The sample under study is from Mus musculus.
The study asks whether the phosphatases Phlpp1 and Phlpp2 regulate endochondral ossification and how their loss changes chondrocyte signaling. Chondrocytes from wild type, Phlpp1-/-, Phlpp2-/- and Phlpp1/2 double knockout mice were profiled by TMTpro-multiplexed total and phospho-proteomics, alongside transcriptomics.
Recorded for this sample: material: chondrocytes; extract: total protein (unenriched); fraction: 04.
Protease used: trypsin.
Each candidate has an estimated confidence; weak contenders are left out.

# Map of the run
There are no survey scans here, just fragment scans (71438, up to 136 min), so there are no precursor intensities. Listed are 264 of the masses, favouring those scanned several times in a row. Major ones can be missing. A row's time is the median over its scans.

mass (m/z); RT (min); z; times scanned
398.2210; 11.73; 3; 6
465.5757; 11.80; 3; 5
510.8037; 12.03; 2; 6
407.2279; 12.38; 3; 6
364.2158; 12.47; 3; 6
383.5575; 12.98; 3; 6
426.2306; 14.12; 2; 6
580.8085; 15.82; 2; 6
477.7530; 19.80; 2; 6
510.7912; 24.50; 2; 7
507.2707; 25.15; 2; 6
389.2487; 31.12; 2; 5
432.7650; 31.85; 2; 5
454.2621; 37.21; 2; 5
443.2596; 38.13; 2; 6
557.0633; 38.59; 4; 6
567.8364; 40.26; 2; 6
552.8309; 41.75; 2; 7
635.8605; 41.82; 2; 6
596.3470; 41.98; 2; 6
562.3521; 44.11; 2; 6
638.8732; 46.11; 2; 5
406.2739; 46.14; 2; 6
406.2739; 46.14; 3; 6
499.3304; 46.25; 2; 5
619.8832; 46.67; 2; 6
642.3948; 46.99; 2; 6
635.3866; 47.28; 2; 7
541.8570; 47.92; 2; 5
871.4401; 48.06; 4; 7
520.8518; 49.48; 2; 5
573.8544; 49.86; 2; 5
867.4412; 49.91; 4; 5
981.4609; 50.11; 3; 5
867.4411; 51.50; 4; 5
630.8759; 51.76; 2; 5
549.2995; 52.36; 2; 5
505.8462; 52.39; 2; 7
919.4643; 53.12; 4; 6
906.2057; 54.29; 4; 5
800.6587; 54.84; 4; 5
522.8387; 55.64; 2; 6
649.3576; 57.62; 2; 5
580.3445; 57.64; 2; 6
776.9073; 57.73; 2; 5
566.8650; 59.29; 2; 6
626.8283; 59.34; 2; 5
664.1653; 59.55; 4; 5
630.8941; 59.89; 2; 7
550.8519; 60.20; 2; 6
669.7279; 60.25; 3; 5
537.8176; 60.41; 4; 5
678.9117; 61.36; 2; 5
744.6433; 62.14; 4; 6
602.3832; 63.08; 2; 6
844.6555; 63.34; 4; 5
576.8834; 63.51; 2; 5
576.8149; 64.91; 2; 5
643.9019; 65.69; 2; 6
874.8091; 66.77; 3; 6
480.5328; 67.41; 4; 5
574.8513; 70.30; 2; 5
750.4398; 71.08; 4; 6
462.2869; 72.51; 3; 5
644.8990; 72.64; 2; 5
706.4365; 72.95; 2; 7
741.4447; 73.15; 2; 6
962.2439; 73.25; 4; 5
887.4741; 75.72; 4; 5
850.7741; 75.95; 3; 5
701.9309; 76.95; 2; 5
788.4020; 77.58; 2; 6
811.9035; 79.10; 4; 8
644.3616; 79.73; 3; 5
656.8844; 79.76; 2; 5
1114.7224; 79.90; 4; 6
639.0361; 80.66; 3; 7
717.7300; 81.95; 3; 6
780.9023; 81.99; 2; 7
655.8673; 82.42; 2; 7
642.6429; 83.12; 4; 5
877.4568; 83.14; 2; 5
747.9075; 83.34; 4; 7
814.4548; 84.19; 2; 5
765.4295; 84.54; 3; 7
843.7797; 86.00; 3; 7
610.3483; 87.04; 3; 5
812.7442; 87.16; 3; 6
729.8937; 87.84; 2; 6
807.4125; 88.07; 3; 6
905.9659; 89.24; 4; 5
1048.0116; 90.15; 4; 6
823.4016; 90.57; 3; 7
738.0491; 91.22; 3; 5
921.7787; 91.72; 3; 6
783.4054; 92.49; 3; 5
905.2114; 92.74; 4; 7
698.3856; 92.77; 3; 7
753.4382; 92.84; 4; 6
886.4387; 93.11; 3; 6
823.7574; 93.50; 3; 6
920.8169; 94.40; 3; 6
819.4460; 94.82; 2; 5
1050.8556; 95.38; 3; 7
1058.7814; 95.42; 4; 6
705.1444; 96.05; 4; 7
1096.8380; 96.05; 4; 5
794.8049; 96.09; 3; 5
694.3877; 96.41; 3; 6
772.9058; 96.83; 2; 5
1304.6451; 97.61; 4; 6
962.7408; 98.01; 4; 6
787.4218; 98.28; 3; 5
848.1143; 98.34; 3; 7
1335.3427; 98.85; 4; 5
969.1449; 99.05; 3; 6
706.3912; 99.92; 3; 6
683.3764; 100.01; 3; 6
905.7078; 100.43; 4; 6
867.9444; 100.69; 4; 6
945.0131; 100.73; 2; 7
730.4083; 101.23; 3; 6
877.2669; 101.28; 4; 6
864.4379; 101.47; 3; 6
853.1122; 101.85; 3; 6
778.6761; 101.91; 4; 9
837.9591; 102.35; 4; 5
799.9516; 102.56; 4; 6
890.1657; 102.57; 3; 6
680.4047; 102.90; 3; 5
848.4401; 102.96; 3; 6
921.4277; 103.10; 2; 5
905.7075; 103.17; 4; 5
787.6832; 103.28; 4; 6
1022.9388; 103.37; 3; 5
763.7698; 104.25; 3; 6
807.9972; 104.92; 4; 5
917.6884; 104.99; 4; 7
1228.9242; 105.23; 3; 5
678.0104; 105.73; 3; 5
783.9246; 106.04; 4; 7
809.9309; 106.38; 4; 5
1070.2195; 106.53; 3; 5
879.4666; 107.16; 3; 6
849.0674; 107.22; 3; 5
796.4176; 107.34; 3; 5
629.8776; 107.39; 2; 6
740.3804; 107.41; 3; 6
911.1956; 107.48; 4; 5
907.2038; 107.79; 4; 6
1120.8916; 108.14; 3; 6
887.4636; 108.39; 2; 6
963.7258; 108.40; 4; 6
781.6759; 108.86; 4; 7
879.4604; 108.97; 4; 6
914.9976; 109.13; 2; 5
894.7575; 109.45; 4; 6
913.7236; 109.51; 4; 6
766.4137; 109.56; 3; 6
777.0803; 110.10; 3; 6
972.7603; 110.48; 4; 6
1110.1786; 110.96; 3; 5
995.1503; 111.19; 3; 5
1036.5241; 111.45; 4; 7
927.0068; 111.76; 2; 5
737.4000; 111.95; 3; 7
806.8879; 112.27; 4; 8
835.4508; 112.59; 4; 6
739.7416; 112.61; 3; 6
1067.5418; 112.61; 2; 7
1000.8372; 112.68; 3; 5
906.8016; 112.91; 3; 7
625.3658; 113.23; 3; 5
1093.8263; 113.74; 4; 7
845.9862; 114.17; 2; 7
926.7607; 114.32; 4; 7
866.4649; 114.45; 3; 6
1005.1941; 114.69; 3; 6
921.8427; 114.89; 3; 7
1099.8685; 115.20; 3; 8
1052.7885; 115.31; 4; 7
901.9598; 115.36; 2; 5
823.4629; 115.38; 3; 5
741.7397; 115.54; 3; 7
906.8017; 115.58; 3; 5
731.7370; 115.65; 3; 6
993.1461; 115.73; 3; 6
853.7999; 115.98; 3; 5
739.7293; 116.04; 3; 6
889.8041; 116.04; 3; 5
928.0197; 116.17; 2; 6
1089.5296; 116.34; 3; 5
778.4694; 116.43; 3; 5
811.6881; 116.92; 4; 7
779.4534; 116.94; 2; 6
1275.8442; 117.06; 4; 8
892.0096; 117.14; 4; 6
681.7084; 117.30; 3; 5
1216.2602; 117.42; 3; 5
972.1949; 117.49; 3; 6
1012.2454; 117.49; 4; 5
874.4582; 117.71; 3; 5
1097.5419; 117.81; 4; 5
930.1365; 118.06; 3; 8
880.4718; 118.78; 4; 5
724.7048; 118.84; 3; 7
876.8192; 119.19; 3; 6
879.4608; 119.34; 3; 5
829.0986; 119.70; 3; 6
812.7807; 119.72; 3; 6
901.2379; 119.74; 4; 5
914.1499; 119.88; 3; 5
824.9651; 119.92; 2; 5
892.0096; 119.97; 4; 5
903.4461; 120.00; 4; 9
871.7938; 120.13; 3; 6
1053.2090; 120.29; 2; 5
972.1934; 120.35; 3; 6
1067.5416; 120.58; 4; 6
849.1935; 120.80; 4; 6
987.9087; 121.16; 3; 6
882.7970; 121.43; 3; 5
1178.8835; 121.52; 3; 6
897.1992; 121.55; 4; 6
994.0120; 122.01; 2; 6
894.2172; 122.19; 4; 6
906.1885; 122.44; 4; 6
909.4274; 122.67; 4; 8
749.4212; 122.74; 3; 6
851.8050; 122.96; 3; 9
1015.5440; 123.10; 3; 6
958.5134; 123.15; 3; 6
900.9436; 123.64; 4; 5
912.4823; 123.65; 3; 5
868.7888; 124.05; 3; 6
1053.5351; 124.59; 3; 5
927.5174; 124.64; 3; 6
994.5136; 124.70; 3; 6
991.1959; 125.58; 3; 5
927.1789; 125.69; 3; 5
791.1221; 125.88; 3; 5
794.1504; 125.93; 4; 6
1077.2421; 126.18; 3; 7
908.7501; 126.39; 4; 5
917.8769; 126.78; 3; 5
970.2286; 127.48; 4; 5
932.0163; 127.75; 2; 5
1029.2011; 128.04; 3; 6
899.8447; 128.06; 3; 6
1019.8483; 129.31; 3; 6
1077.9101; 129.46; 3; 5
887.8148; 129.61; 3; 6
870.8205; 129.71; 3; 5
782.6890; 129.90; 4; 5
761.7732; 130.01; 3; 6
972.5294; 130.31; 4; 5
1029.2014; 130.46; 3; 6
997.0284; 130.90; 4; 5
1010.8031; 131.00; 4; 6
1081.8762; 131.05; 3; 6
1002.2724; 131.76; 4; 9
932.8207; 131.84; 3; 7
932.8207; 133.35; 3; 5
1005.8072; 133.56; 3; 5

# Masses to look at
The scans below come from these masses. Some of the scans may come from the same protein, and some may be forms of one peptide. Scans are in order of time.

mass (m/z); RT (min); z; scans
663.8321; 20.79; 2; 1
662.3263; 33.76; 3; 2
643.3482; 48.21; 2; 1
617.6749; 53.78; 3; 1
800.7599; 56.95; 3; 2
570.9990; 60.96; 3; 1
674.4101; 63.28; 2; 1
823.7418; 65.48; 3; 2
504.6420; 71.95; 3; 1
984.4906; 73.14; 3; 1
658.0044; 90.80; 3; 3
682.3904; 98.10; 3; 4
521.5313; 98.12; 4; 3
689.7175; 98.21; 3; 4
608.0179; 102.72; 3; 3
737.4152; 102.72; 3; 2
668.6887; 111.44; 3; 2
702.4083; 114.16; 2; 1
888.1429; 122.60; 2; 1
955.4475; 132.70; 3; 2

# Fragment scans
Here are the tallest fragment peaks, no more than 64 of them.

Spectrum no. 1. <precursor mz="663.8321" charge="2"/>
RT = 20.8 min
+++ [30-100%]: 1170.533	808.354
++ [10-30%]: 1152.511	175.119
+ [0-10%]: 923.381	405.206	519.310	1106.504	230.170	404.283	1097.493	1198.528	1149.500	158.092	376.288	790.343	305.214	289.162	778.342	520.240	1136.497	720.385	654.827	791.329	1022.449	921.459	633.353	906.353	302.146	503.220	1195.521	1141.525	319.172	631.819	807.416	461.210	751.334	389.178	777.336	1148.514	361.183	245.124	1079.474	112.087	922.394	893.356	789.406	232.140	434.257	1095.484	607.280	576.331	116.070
Rank 1: (+304.21)-VDGGSSNSGSR, 0.99
Marked peaks: 112.087 -> imm R-NH3; 158.092 -> y1-NH3; 175.119 -> y1; 245.124 -> y2-NH3; 302.146 -> y3-NH3; 305.214 -> intact tag; 319.172 -> y3; 376.288 -> a1; 389.178 -> y4-NH3; 404.283 -> b1; 503.220 -> y5-NH3; 519.310 -> b2; 576.331 -> b3; 607.280 -> y6; 633.353 -> b4; 654.827 -> parent-H2O(2+); 720.385 -> b5; 751.334 -> y8; 789.406 -> b6-H2O; 790.343 -> y9-H2O; 791.329 -> y9-NH3; 807.416 -> b6; 808.354 -> y9; 906.353 -> y10-NH3; 921.459 -> b7; 923.381 -> y10

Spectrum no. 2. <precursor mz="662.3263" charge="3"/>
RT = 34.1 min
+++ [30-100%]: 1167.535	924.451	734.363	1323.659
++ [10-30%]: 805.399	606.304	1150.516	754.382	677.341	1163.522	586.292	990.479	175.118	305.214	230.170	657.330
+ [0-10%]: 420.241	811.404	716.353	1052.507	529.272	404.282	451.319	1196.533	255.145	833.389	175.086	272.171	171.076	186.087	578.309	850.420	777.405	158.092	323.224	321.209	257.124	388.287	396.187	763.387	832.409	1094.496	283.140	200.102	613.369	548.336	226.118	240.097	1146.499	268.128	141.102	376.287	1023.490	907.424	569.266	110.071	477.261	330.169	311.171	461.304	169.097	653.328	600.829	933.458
Rank 1: (+304.21)-DGEAGAQGAP(+15.99)GPAGPAGER, 0.90
Marked peaks: 141.102 -> int. PA-CO; 158.092 -> y1-NH3; 169.097 -> int. PA; 171.076 -> int. P(+15.99)G; 175.118 -> y1; 186.087 -> int. QG; 200.102 -> int. AQ; 226.118 -> int. GPA; 257.124 -> int. GAQ; 268.128 -> int. P(+15.99)GP; 283.140 -> int. GPAG; 305.214 -> intact tag; 396.187 -> int. P(+15.99)GPAG; 420.241 -> b1; 477.261 -> b2; 529.272 -> y5; 569.266 -> y6-NH3; 578.309 -> a3; 586.292 -> y6; 606.304 -> b3; 657.330 -> y7; 677.341 -> b4; 716.353 -> b5-H2O; 734.363 -> b5; 754.382 -> y8; 777.405 -> a6; 805.399 -> b6; 811.404 -> y9; 907.424 -> y10-NH3; 924.451 -> y10; 933.458 -> b7; 990.479 -> b8; 1052.507 -> y12

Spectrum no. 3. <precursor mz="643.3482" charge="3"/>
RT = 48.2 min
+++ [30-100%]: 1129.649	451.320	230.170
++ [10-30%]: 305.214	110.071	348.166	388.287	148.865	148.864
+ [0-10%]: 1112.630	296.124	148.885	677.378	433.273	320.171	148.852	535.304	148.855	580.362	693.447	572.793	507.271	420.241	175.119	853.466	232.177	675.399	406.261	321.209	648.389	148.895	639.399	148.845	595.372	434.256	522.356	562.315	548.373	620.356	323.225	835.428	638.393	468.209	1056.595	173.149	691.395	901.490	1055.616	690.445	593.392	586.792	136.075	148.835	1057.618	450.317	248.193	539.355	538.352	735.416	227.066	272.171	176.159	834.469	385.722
Rank 1: unassigned

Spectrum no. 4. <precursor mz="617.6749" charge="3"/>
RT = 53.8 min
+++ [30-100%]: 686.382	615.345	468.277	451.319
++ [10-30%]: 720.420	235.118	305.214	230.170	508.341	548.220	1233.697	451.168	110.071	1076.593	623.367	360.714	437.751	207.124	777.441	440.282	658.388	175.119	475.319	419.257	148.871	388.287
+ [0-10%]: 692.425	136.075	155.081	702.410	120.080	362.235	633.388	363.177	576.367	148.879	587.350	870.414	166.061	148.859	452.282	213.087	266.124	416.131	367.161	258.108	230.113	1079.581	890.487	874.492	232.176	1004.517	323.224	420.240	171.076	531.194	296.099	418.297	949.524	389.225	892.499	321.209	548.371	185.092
Rank 1: (+304.21)-GLTGSP(+15.99)GSPGPDGK(+304.21), 0.50; else (+304.21)-GLTGSPGSP(+15.99)GPDGK(+304.21), 0.20
The peaks do not settle the modification site.
Marked peaks under the best match: 258.108 -> int. GSP(+15.99); 305.214 -> intact tag; 360.714 -> y4(2+); 362.235 -> b1; 367.161 -> int. PGPD; 389.225 -> y5(2+); 437.751 -> y6(2+); 451.319 -> y1; 475.319 -> b2; 508.341 -> y2; 548.371 -> a3; 576.367 -> b3; 623.367 -> y3; 633.388 -> b4; 692.425 -> a5; 702.410 -> b5-H2O; 720.420 -> b5; 777.441 -> y5; 874.492 -> y6; 890.487 -> b7

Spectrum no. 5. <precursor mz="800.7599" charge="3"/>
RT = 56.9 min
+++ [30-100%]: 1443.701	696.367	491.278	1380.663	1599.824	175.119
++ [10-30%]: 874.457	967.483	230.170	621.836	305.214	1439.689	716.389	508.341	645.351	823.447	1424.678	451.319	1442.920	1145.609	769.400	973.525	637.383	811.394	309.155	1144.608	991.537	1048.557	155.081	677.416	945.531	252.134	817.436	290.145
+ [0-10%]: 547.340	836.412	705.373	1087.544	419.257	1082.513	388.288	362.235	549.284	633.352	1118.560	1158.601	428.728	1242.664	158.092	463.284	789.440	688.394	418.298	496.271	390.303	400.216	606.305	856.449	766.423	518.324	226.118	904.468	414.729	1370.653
Rank 1: (+304.21)-GEPGATGVQGPPGPAGEEGK(+304.21), 0.99
Marked peaks: 226.118 -> int. PGA; 252.134 -> int. GPP; 305.214 -> intact tag; 309.155 -> int. GPPG; 362.235 -> b1; 451.319 -> y1; 463.284 -> a2; 491.278 -> b2; 496.271 -> y7(2+); 508.341 -> y2; 621.836 -> y10(2+); 637.383 -> y3; 645.351 -> b4; 688.394 -> a5; 705.373 -> y12-H2O(2+); 716.389 -> b5; 766.423 -> y4; 789.440 -> a6; 817.436 -> b6; 823.447 -> y5; 856.449 -> b7-H2O; 874.457 -> b7; 945.531 -> a8; 973.525 -> b8; 991.537 -> y7; 1048.557 -> y8; 1145.609 -> y9; 1158.601 -> b10; 1242.664 -> y10

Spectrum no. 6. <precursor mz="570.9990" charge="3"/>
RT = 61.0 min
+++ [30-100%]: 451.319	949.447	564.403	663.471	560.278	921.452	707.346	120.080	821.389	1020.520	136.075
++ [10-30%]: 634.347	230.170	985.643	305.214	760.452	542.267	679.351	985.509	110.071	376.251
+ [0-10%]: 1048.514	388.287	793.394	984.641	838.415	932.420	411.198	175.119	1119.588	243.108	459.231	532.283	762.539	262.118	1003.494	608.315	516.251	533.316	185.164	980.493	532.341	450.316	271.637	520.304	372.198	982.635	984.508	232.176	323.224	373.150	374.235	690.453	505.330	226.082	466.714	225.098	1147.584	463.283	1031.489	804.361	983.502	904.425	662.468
Rank 1: RTNSTFNQVVLK(+304.21), 0.99
Marked peaks: 120.080 -> imm F; 243.108 -> int. NQ; 262.118 -> int. FN; 271.637 -> b5-H2O(2+); 305.214 -> intact tag; 372.198 -> b3; 411.198 -> b7(2+); 451.319 -> y1; 459.231 -> b4; 466.714 -> b8-NH3(2+); 516.251 -> b9-NH3(2+); 532.283 -> a5; 542.267 -> b5-H2O; 560.278 -> b5; 564.403 -> y2; 663.471 -> y3; 679.351 -> a6; 707.346 -> b6; 762.539 -> y4; 793.394 -> a7; 804.361 -> b7-NH3; 821.389 -> b7; 921.452 -> a8; 932.420 -> b8-NH3; 949.447 -> b8; 1020.520 -> a9; 1031.489 -> b9-NH3; 1048.514 -> b9; 1119.588 -> a10; 1147.584 -> b10

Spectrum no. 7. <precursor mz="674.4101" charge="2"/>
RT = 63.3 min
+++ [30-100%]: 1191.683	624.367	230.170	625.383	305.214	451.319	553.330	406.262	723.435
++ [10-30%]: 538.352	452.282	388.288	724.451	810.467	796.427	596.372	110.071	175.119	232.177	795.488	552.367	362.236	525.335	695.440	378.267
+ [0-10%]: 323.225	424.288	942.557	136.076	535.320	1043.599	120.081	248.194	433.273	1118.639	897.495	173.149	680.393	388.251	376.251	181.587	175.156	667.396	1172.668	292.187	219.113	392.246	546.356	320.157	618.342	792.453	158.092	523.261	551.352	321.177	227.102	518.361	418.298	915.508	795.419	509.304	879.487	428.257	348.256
Rank 1: (+304.21)-TFAVSSK(+304.21), 0.99
Marked peaks: 120.081 -> imm F; 219.113 -> int. FA; 305.214 -> intact tag; 378.267 -> a1; 406.262 -> b1; 451.319 -> y1; 525.335 -> a2; 535.320 -> b2-H2O; 538.352 -> y2; 553.330 -> b2; 596.372 -> a3; 624.367 -> b3; 625.383 -> y3; 695.440 -> a4; 723.435 -> b4; 724.451 -> y4; 792.453 -> b5-H2O; 795.488 -> y5; 810.467 -> b5; 879.487 -> b6-H2O; 897.495 -> b6; 942.557 -> y6

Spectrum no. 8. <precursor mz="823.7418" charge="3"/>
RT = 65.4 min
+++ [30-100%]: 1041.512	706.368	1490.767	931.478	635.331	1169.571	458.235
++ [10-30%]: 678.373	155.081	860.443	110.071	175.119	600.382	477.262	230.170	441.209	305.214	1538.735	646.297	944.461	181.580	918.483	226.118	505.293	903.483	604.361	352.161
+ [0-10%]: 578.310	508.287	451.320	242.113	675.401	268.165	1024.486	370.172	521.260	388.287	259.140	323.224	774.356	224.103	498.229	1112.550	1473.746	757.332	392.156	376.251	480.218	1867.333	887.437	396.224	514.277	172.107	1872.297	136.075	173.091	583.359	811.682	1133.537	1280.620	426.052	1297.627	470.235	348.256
Rank 1: (+304.21)-GDTGAPGAPGSQGAPGLQGMPGER, 0.99
Marked peaks: 155.081 -> int. PG; 175.119 -> y1; 224.103 -> int. PGS-H2O; 226.118 -> int. GAP; 242.113 -> int. PGS; 268.165 -> int. PGL; 305.214 -> intact tag; 370.172 -> int. PGSQ; 396.224 -> int. PGLQ; 441.209 -> y4-NH3; 458.235 -> y4; 477.262 -> b2; 498.229 -> int. PGSQGA; 521.260 -> y10(2+); 578.310 -> b3; 635.331 -> b4; 646.297 -> y6; 678.373 -> a5; 706.368 -> b5; 757.332 -> y7-NH3; 774.356 -> y7; 860.443 -> b7; 887.437 -> y8; 903.483 -> a8; 931.478 -> b8; 944.461 -> y9; 1024.486 -> y10-NH3; 1041.512 -> y10; 1112.550 -> y11; 1169.571 -> y12; 1297.627 -> y13; 1538.735 -> y16

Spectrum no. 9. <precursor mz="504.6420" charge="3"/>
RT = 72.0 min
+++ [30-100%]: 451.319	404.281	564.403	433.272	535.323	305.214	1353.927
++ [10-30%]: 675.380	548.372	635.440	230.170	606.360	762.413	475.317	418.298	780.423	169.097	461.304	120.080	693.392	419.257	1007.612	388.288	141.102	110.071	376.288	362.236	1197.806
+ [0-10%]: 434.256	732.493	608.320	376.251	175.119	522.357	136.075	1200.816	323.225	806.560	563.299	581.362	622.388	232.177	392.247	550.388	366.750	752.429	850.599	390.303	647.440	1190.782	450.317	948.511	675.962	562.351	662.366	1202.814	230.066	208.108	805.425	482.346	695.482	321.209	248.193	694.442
Rank 1: (+304.21)-VMASSPALK(+304.21), 0.99
Marked peaks: 141.102 -> int. PA-CO; 169.097 -> int. PA; 305.214 -> intact tag; 366.750 -> y4(2+); 376.288 -> a1; 404.281 -> b1; 451.319 -> y1; 535.323 -> b2; 564.403 -> y2; 606.360 -> b3; 635.440 -> y3; 675.380 -> b4-H2O; 693.392 -> b4; 732.493 -> y4; 752.429 -> a5; 762.413 -> b5-H2O; 780.423 -> b5; 948.511 -> b7

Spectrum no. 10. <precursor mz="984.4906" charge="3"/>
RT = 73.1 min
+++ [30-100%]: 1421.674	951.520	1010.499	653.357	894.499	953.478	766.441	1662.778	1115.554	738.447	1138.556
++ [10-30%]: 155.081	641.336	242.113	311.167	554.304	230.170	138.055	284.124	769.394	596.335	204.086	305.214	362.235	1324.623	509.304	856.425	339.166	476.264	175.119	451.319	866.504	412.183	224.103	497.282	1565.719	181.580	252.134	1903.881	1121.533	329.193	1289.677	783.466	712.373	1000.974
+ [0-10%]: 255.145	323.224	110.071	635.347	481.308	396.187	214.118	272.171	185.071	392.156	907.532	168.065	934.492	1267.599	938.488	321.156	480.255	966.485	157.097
Rank 1: (+304.21)-GFSGLQGPPGSPGSPGEQGPSGASGPAGPR, 0.99
Marked peaks: 155.081 -> int. GP; 175.119 -> y1; 224.103 -> int. PGS-H2O; 242.113 -> int. PGS; 252.134 -> int. GPP; 255.145 -> y2-NH3; 272.171 -> y2; 284.124 -> int. PGE; 305.214 -> intact tag; 329.193 -> y3; 339.166 -> int. PPGS; 362.235 -> b1; 396.187 -> int. PGSPG; 412.183 -> int. PGEQ; 480.255 -> y5-NH3; 481.308 -> a2; 497.282 -> y5; 509.304 -> b2; 554.304 -> y6; 596.335 -> b3; 635.347 -> b4-H2O; 641.336 -> y7; 653.357 -> b4; 712.373 -> y8; 738.447 -> a5; 766.441 -> b5; 769.394 -> y9; 856.425 -> y10; 866.504 -> a6; 894.499 -> b6; 934.492 -> b7-NH3; 951.520 -> b7; 953.478 -> y11; 1000.974 -> y23(2+); 1010.499 -> y12; 1121.533 -> y13-NH3; 1138.556 -> y13; 1267.599 -> y14; 1289.677 -> b11; 1324.623 -> y15; 1421.674 -> y16; 1565.719 -> y18; 1662.778 -> y19; 1903.881 -> y22

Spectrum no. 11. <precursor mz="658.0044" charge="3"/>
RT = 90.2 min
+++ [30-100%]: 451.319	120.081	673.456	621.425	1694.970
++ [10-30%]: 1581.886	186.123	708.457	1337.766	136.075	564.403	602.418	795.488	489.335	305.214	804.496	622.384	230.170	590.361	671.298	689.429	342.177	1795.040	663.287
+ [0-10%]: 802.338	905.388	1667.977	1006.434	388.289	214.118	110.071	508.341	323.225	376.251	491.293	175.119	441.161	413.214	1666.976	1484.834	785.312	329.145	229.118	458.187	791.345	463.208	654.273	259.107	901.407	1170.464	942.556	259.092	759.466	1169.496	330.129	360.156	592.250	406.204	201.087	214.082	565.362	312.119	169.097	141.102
Rank 1: NVQAEEMVEFSSGLK(+304.21), 0.99
Marked peaks: 120.081 -> imm F; 186.123 -> a2; 201.087 -> int. AE; 214.118 -> b2; 229.118 -> int. VE; 259.092 -> int. EE; 305.214 -> intact tag; 312.119 -> int. AEE-H2O; 329.145 -> int. QAE; 330.129 -> int. AEE; 342.177 -> b3; 360.156 -> int. EMV; 413.214 -> b4; 451.319 -> y1; 458.187 -> int. QAEE; 564.403 -> y2; 621.425 -> y3; 654.273 -> b6-NH3; 671.298 -> b6; 708.457 -> y4; 785.312 -> b7-NH3; 795.488 -> y5; 802.338 -> b7; 901.407 -> b8; 942.556 -> y6

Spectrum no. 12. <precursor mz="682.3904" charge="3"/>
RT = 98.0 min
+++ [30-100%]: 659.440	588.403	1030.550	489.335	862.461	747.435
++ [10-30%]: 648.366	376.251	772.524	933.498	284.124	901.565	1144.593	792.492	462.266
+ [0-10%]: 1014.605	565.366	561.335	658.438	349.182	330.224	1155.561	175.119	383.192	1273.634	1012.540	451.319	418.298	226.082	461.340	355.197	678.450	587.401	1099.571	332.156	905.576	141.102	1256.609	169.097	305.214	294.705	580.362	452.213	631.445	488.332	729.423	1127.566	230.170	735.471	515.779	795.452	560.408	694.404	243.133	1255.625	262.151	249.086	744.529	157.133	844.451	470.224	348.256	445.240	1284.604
Rank 1: (+304.21)-AIVAIENPADVSVISSR, 0.99
Marked peaks: 141.102 -> int. PA-CO; 169.097 -> int. PA; 175.119 -> y1; 243.133 -> int. IE; 262.151 -> y2; 284.124 -> int. PAD; 305.214 -> intact tag; 332.156 -> y3-NH3; 348.256 -> a1; 349.182 -> y3; 376.251 -> b1; 383.192 -> int. PADV; 445.240 -> y4-NH3; 461.340 -> a2; 462.266 -> y4; 470.224 -> int. PADVS; 489.335 -> b2; 515.779 -> y10(2+); 560.408 -> a3; 561.335 -> y5; 588.403 -> b3; 631.445 -> a4; 648.366 -> y6; 659.440 -> b4; 729.423 -> y7-H2O; 744.529 -> a5; 747.435 -> y7; 772.524 -> b5; 844.451 -> y8-H2O; 862.461 -> y8; 901.565 -> b6; 933.498 -> y9; 1012.540 -> y10-H2O; 1030.550 -> y10; 1127.566 -> y11-NH3; 1144.593 -> y11; 1255.625 -> y12-H2O; 1256.609 -> y12-NH3; 1273.634 -> y12

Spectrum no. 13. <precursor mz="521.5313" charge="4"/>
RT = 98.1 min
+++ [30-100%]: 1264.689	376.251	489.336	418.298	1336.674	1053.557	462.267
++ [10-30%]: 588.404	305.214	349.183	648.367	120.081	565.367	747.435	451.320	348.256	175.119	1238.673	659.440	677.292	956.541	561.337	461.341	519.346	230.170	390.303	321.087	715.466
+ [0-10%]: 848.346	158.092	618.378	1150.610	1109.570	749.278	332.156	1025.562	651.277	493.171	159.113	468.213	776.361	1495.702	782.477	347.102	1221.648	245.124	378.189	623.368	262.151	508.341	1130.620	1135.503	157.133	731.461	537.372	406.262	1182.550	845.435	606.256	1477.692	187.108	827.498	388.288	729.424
Compared with scan 12, the neutral mass is about 37.95 Da heavier. The peaks in common include scan 12's b4, y1, y2, y3, y4, y5, y6 and y7.
Rank 1: (+304.21)-AIVAIENPADVSVISSR with a calcium ion in place of two protons (+37.947 Da) (unlocalised), 0.90
Marked peaks: 158.092 -> y1-NH3; 159.113 -> int. VS-CO; 175.119 -> y1; 187.108 -> int. VS; 245.124 -> y2-NH3; 262.151 -> y2; 305.214 -> intact tag; 332.156 -> y3-NH3; 348.256 -> a1; 349.183 -> y3; 376.251 -> b1; 461.341 -> a2; 462.267 -> y4; 489.336 -> b2; 561.337 -> y5; 588.404 -> b3; 648.367 -> y6; 659.440 -> b4; 729.424 -> y7-H2O; 747.435 -> y7; 845.435 -> y8-NH3; 1025.562 -> a7; 1053.557 -> b7; 1150.610 -> b8; 1221.648 -> b9; 1336.674 -> b10; 1477.692 -> y14-H2O; 1495.702 -> y14

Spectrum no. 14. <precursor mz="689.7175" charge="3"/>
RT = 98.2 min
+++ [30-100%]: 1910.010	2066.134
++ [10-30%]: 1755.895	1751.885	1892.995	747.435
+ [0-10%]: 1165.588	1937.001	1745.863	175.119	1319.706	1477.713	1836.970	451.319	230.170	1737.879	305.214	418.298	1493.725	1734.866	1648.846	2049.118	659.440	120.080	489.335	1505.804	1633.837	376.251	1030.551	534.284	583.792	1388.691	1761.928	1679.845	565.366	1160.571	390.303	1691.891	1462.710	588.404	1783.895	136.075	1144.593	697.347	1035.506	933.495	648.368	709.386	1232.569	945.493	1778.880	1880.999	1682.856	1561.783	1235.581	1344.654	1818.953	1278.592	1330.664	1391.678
Against scan 12, this peptide measures about 21.98 Da heavier. Shared peaks include scan 12's b3, b4, y1, y6, y7, y9, y10 and y11.
Rank 1: (+304.21)-AIVAIENPADVSVISSR, carrying a sodium ion in place of a proton (+21.982 Da) at an undetermined site, 0.75
Marked peaks: 175.119 -> y1; 305.214 -> intact tag; 376.251 -> b1; 489.335 -> b2; 588.404 -> b3; 648.368 -> y6; 659.440 -> b4; 747.435 -> y7; 933.495 -> y9; 1030.551 -> y10; 1144.593 -> y11; 1278.592 -> y12-NH3; 1391.678 -> y13-NH3; 1462.710 -> y14-NH3; 1561.783 -> y15-NH3; 1691.891 -> y16

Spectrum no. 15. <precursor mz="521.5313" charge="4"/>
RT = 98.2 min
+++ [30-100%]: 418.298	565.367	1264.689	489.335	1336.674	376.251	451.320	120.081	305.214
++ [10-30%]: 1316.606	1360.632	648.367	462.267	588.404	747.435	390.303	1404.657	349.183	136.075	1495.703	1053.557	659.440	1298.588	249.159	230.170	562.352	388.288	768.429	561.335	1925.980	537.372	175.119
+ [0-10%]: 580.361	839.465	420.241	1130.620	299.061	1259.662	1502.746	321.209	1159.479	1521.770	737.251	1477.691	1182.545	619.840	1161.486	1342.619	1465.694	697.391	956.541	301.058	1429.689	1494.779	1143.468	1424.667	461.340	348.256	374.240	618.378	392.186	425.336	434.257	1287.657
The same precursor as scan 13 and at about the same time. Recurring here: scan 13's b10, y1, y3, y4, y5, y6, y7 and y14.
Rank 1: (+304.21)-AIVAIENPADVSVISSR plus a calcium ion in place of two protons (+37.947 Da), site not determined, 0.90
Marked peaks: 175.119 -> y1; 305.214 -> intact tag; 348.256 -> a1; 349.183 -> y3; 376.251 -> b1; 461.340 -> a2; 462.267 -> y4; 489.335 -> b2; 561.335 -> y5; 588.404 -> b3; 648.367 -> y6; 659.440 -> b4; 747.435 -> y7; 1053.557 -> b7; 1336.674 -> b10; 1424.667 -> y13; 1477.691 -> y14-H2O; 1495.703 -> y14

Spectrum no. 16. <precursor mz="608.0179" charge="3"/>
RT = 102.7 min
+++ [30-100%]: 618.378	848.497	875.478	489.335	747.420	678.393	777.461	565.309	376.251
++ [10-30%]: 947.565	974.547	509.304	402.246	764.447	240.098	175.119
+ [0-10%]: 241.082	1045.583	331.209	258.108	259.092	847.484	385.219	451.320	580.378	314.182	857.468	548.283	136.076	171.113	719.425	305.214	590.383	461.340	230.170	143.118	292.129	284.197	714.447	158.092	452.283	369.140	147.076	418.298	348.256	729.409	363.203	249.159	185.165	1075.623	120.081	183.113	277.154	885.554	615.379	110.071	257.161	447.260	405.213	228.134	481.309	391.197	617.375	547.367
Rank 1: (+304.21)-AIEEQVAVIYAGVR, 0.99
Marked peaks: 136.076 -> imm Y; 143.118 -> int. VA-CO; 158.092 -> y1-NH3; 171.113 -> int. VA; 175.119 -> y1; 228.134 -> int. QV; 240.098 -> int. EQ-H2O; 241.082 -> int. EE-H2O; 249.159 -> int. IY-CO; 257.161 -> y2-NH3; 258.108 -> int. EQ; 259.092 -> int. EE; 277.154 -> int. IY; 284.197 -> int. AVI; 292.129 -> int. YAG; 305.214 -> intact tag; 314.182 -> y3-NH3; 331.209 -> y3; 348.256 -> a1; 376.251 -> b1; 385.219 -> y4-NH3; 391.197 -> int. YAGV; 402.246 -> y4; 405.213 -> int. IYAG; 447.260 -> int. AVIY; 461.340 -> a2; 489.335 -> b2; 548.283 -> y5-NH3; 565.309 -> y5; 590.383 -> a3; 618.378 -> b3; 678.393 -> y6; 719.425 -> a4; 729.409 -> b4-H2O; 747.420 -> b4; 777.461 -> y7; 847.484 -> a5; 848.497 -> y8; 857.468 -> b5-H2O; 875.478 -> b5; 947.565 -> y9; 974.547 -> b6; 1045.583 -> b7; 1075.623 -> y10

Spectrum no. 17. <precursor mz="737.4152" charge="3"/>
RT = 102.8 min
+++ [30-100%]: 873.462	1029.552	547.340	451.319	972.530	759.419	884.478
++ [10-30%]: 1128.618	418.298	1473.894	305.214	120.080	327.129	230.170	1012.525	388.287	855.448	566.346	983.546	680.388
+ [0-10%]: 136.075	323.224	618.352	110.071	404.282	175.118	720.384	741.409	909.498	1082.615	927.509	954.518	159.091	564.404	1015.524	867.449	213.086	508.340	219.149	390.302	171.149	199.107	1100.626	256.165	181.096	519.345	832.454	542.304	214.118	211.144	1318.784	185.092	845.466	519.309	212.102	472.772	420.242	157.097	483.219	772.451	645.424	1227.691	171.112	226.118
Rank 1: (+304.21)-LEPDNVGVVVFGNDK(+304.21), 0.99
Marked peaks: 120.080 -> imm F; 157.097 -> int. VG; 185.092 -> int. PD-CO; 213.086 -> int. PD; 214.118 -> int. NV; 256.165 -> int. VGV; 305.214 -> intact tag; 327.129 -> int. PDN; 390.302 -> a1; 418.298 -> b1; 451.319 -> y1; 483.219 -> int. PDNVG; 519.345 -> a2; 547.340 -> b2; 566.346 -> y2; 680.388 -> y3; 720.384 -> y4-NH3; 741.409 -> b4-H2O; 759.419 -> b4; 832.454 -> y13(2+); 845.466 -> a5; 855.448 -> b5-H2O; 867.449 -> y5-NH3; 873.462 -> b5; 884.478 -> y5; 954.518 -> b6-H2O; 972.530 -> b6; 983.546 -> y6; 1012.525 -> b7-NH3; 1029.552 -> b7; 1082.615 -> y7; 1100.626 -> a8; 1128.618 -> b8; 1227.691 -> b9

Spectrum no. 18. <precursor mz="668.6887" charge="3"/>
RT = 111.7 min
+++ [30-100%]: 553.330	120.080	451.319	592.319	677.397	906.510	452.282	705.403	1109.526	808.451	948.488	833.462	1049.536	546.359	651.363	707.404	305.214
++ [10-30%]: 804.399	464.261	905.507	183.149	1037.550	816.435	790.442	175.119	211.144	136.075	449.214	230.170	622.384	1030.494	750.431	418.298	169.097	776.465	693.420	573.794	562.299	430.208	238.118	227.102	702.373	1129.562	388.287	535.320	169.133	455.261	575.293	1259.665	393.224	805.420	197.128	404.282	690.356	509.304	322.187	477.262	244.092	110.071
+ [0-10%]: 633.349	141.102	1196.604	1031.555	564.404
Rank 1: (+304.21)-FTPGTFTN(+0.98)QIQAAFR, 0.99
Marked peaks: 120.080 -> imm F; 175.119 -> y1; 244.092 -> int. N(+0.98)Q; 305.214 -> intact tag; 322.187 -> y2; 393.224 -> y3; 452.282 -> b1; 464.261 -> y4; 535.320 -> b2-H2O; 553.330 -> b2; 575.293 -> y5-NH3; 592.319 -> y5; 622.384 -> a3; 705.403 -> y6; 707.404 -> b4; 790.442 -> b5-H2O; 808.451 -> b5; 816.435 -> y7-NH3; 833.462 -> y7; 948.488 -> y8; 1049.536 -> y9; 1196.604 -> y10

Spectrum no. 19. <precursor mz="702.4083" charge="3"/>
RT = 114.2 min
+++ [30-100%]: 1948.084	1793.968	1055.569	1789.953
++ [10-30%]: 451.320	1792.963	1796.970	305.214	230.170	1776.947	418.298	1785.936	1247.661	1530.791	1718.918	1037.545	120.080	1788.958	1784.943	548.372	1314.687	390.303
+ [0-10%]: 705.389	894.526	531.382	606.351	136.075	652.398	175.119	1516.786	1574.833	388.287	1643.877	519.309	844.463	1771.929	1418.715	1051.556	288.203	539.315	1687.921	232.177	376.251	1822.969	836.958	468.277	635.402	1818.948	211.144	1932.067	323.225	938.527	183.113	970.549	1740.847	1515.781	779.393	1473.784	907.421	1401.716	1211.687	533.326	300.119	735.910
Rank 1: (+304.21)-ILTFDQLALESPK(+304.21) and a sodium ion in place of a proton (+21.982 Da), position not fixed by the fragments, 0.90
Marked peaks: 120.080 -> imm F; 305.214 -> intact tag; 390.303 -> a1; 418.298 -> b1; 451.320 -> y1; 531.382 -> b2; 548.372 -> y2; 606.351 -> y8(2+); 635.402 -> y3; 844.463 -> y12(2+); 894.526 -> b5; 970.549 -> y6; 1211.687 -> y8; 1473.784 -> y10; 1574.833 -> y11; 1687.921 -> y12

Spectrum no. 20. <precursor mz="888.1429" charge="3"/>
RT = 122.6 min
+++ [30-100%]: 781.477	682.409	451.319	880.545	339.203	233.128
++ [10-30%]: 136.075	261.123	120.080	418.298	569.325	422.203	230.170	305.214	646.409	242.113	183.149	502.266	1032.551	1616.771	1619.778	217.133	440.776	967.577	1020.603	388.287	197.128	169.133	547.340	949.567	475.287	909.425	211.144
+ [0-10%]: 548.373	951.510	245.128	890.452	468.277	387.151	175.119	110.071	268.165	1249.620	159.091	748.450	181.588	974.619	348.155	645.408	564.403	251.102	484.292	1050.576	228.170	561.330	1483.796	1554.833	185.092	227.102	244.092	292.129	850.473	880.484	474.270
Rank 1: (+304.21)-YTIVVSATASDAAPLQYLAPYSG, 0.85
Marked peaks: 136.075 -> imm Y; 305.214 -> intact tag; 339.203 -> int. PLQ; 348.155 -> int. PYS; 468.277 -> b1; 502.266 -> int. PLQY; 569.325 -> b2; 682.409 -> b3; 781.477 -> b4; 880.545 -> b5; 949.567 -> b6-H2O; 967.577 -> b6; 1020.603 -> b7-H2O; 1483.796 -> b12; 1554.833 -> b13

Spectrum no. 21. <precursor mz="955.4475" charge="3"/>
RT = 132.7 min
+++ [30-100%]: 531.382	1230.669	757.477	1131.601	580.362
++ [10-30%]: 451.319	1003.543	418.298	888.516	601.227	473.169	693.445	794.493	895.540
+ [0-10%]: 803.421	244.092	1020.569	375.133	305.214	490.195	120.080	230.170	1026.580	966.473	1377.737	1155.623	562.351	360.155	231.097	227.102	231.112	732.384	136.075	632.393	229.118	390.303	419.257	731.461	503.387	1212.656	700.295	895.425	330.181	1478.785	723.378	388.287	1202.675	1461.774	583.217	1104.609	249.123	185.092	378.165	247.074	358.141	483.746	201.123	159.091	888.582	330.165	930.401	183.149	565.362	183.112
Rank 1: (+304.21)-NPTDAYLDAMMNEAPGPINFTMF, 0.55
Marked peaks: 120.080 -> imm F; 136.075 -> imm Y; 305.214 -> intact tag; 419.257 -> b1; 732.384 -> b4; 803.421 -> b5; 966.473 -> b6

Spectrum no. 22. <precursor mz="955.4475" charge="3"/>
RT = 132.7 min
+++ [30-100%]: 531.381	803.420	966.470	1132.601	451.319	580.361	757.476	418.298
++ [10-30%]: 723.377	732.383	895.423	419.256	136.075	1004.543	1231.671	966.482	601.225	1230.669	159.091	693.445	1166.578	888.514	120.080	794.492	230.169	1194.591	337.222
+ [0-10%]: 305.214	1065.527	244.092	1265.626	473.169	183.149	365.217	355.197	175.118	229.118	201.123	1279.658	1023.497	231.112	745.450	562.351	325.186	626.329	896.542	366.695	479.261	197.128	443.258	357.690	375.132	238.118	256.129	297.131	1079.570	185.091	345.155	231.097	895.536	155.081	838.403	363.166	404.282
Rank 1: (+304.21)-NPTDAYLDAMMNEAPGPINFTMF, 0.90
Marked peaks: 120.080 -> imm F; 136.075 -> imm Y; 305.214 -> intact tag; 325.186 -> int. PIN; 345.155 -> int. NFT-H2O; 363.166 -> int. NFT; 365.217 -> int. PGPI; 375.132 -> int. MNE; 419.256 -> b1; 479.261 -> int. PGPIN; 626.329 -> int. PGPINF; 732.383 -> b4; 803.420 -> b5; 966.482 -> b6; 1023.497 -> y9; 1079.570 -> b7; 1194.591 -> b8; 1265.626 -> b9

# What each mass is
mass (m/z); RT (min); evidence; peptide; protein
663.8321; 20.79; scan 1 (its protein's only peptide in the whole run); (+304.21)-VDGGSSNSGSR; Daxx (rests on one peptide)
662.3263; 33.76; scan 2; (+304.21)-DGEAGAQGAP(+15.99)GPAGPAGER; Col1a1
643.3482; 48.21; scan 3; not assigned; -
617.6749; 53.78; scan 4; (+304.21)-GLTGSP(+15.99)GSPGPDGK(+304.21) (uncertain); Col1a1, if the peptide is right
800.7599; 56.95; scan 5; (+304.21)-GEPGATGVQGPPGPAGEEGK(+304.21); Col1a1
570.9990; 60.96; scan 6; RTNSTFNQVVLK(+304.21); Rpl18
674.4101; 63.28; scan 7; (+304.21)-TFAVSSK(+304.21); Chmp2b
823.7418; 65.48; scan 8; (+304.21)-GDTGAPGAPGSQGAPGLQGMPGER; Col1a1
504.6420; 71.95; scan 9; (+304.21)-VMASSPALK(+304.21); Heatr5a
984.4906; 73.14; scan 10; (+304.21)-GFSGLQGPPGSPGSPGEQGPSGASGPAGPR; Col1a1
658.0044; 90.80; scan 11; NVQAEEMVEFSSGLK(+304.21); Atp5f1a
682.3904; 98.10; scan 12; (+304.21)-AIVAIENPADVSVISSR; Rpsa
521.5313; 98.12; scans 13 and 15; (+304.21)-AIVAIENPADVSVISSR with a calcium ion in place of two protons (+37.947 Da) (unlocalised); Rpsa
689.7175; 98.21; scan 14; (+304.21)-AIVAIENPADVSVISSR + a sodium ion in place of a proton (+21.982 Da) (site open) (uncertain); Rpsa, if the peptide is right
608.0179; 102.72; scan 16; (+304.21)-AIEEQVAVIYAGVR; Atp5f1a
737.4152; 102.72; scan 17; (+304.21)-LEPDNVGVVVFGNDK(+304.21); Atp5f1a
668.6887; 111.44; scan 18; (+304.21)-FTPGTFTN(+0.98)QIQAAFR; Rpsa
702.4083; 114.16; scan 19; (+304.21)-ILTFDQLALESPK(+304.21) with a sodium ion in place of a proton (+21.982 Da); the site is not settled; Rpl18
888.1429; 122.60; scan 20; (+304.21)-YTIVVSATASDAAPLQYLAPYSG; Atp5f1a
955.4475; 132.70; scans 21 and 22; (+304.21)-NPTDAYLDAMMNEAPGPINFTMF; Myl12b

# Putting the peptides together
- Scans 2, 5, 8 and 10: 4 peptides of Collagen alpha-1(I) chain (Col1a1, P11087). These scans cover residues 438-457, 602-620, 699-722 and 1101-1130 of its 1453 residues. Scan 4 may belong here too.
- Scans 6 and 19: 2 peptides of Large ribosomal subunit protein eL18 (Rpl18, P35980). These scans cover residues 38-49 and 120-132 of its 188 residues.
- Scans 11, 16, 17 and 20: 4 peptides of ATP synthase F(1) complex subunit alpha, mitochondrial (Atp5f1a, Q03265). These scans cover residues 89-103, 109-123, 271-293 and 480-493 of its 553 residues.
- Scans 12, 13, 15 and 18: 2 peptides of Small ribosomal subunit protein uS2 (Rpsa, P14206). These scans cover residues 64-80 and 103-117 of its 295 residues. Scan 14 may belong here too.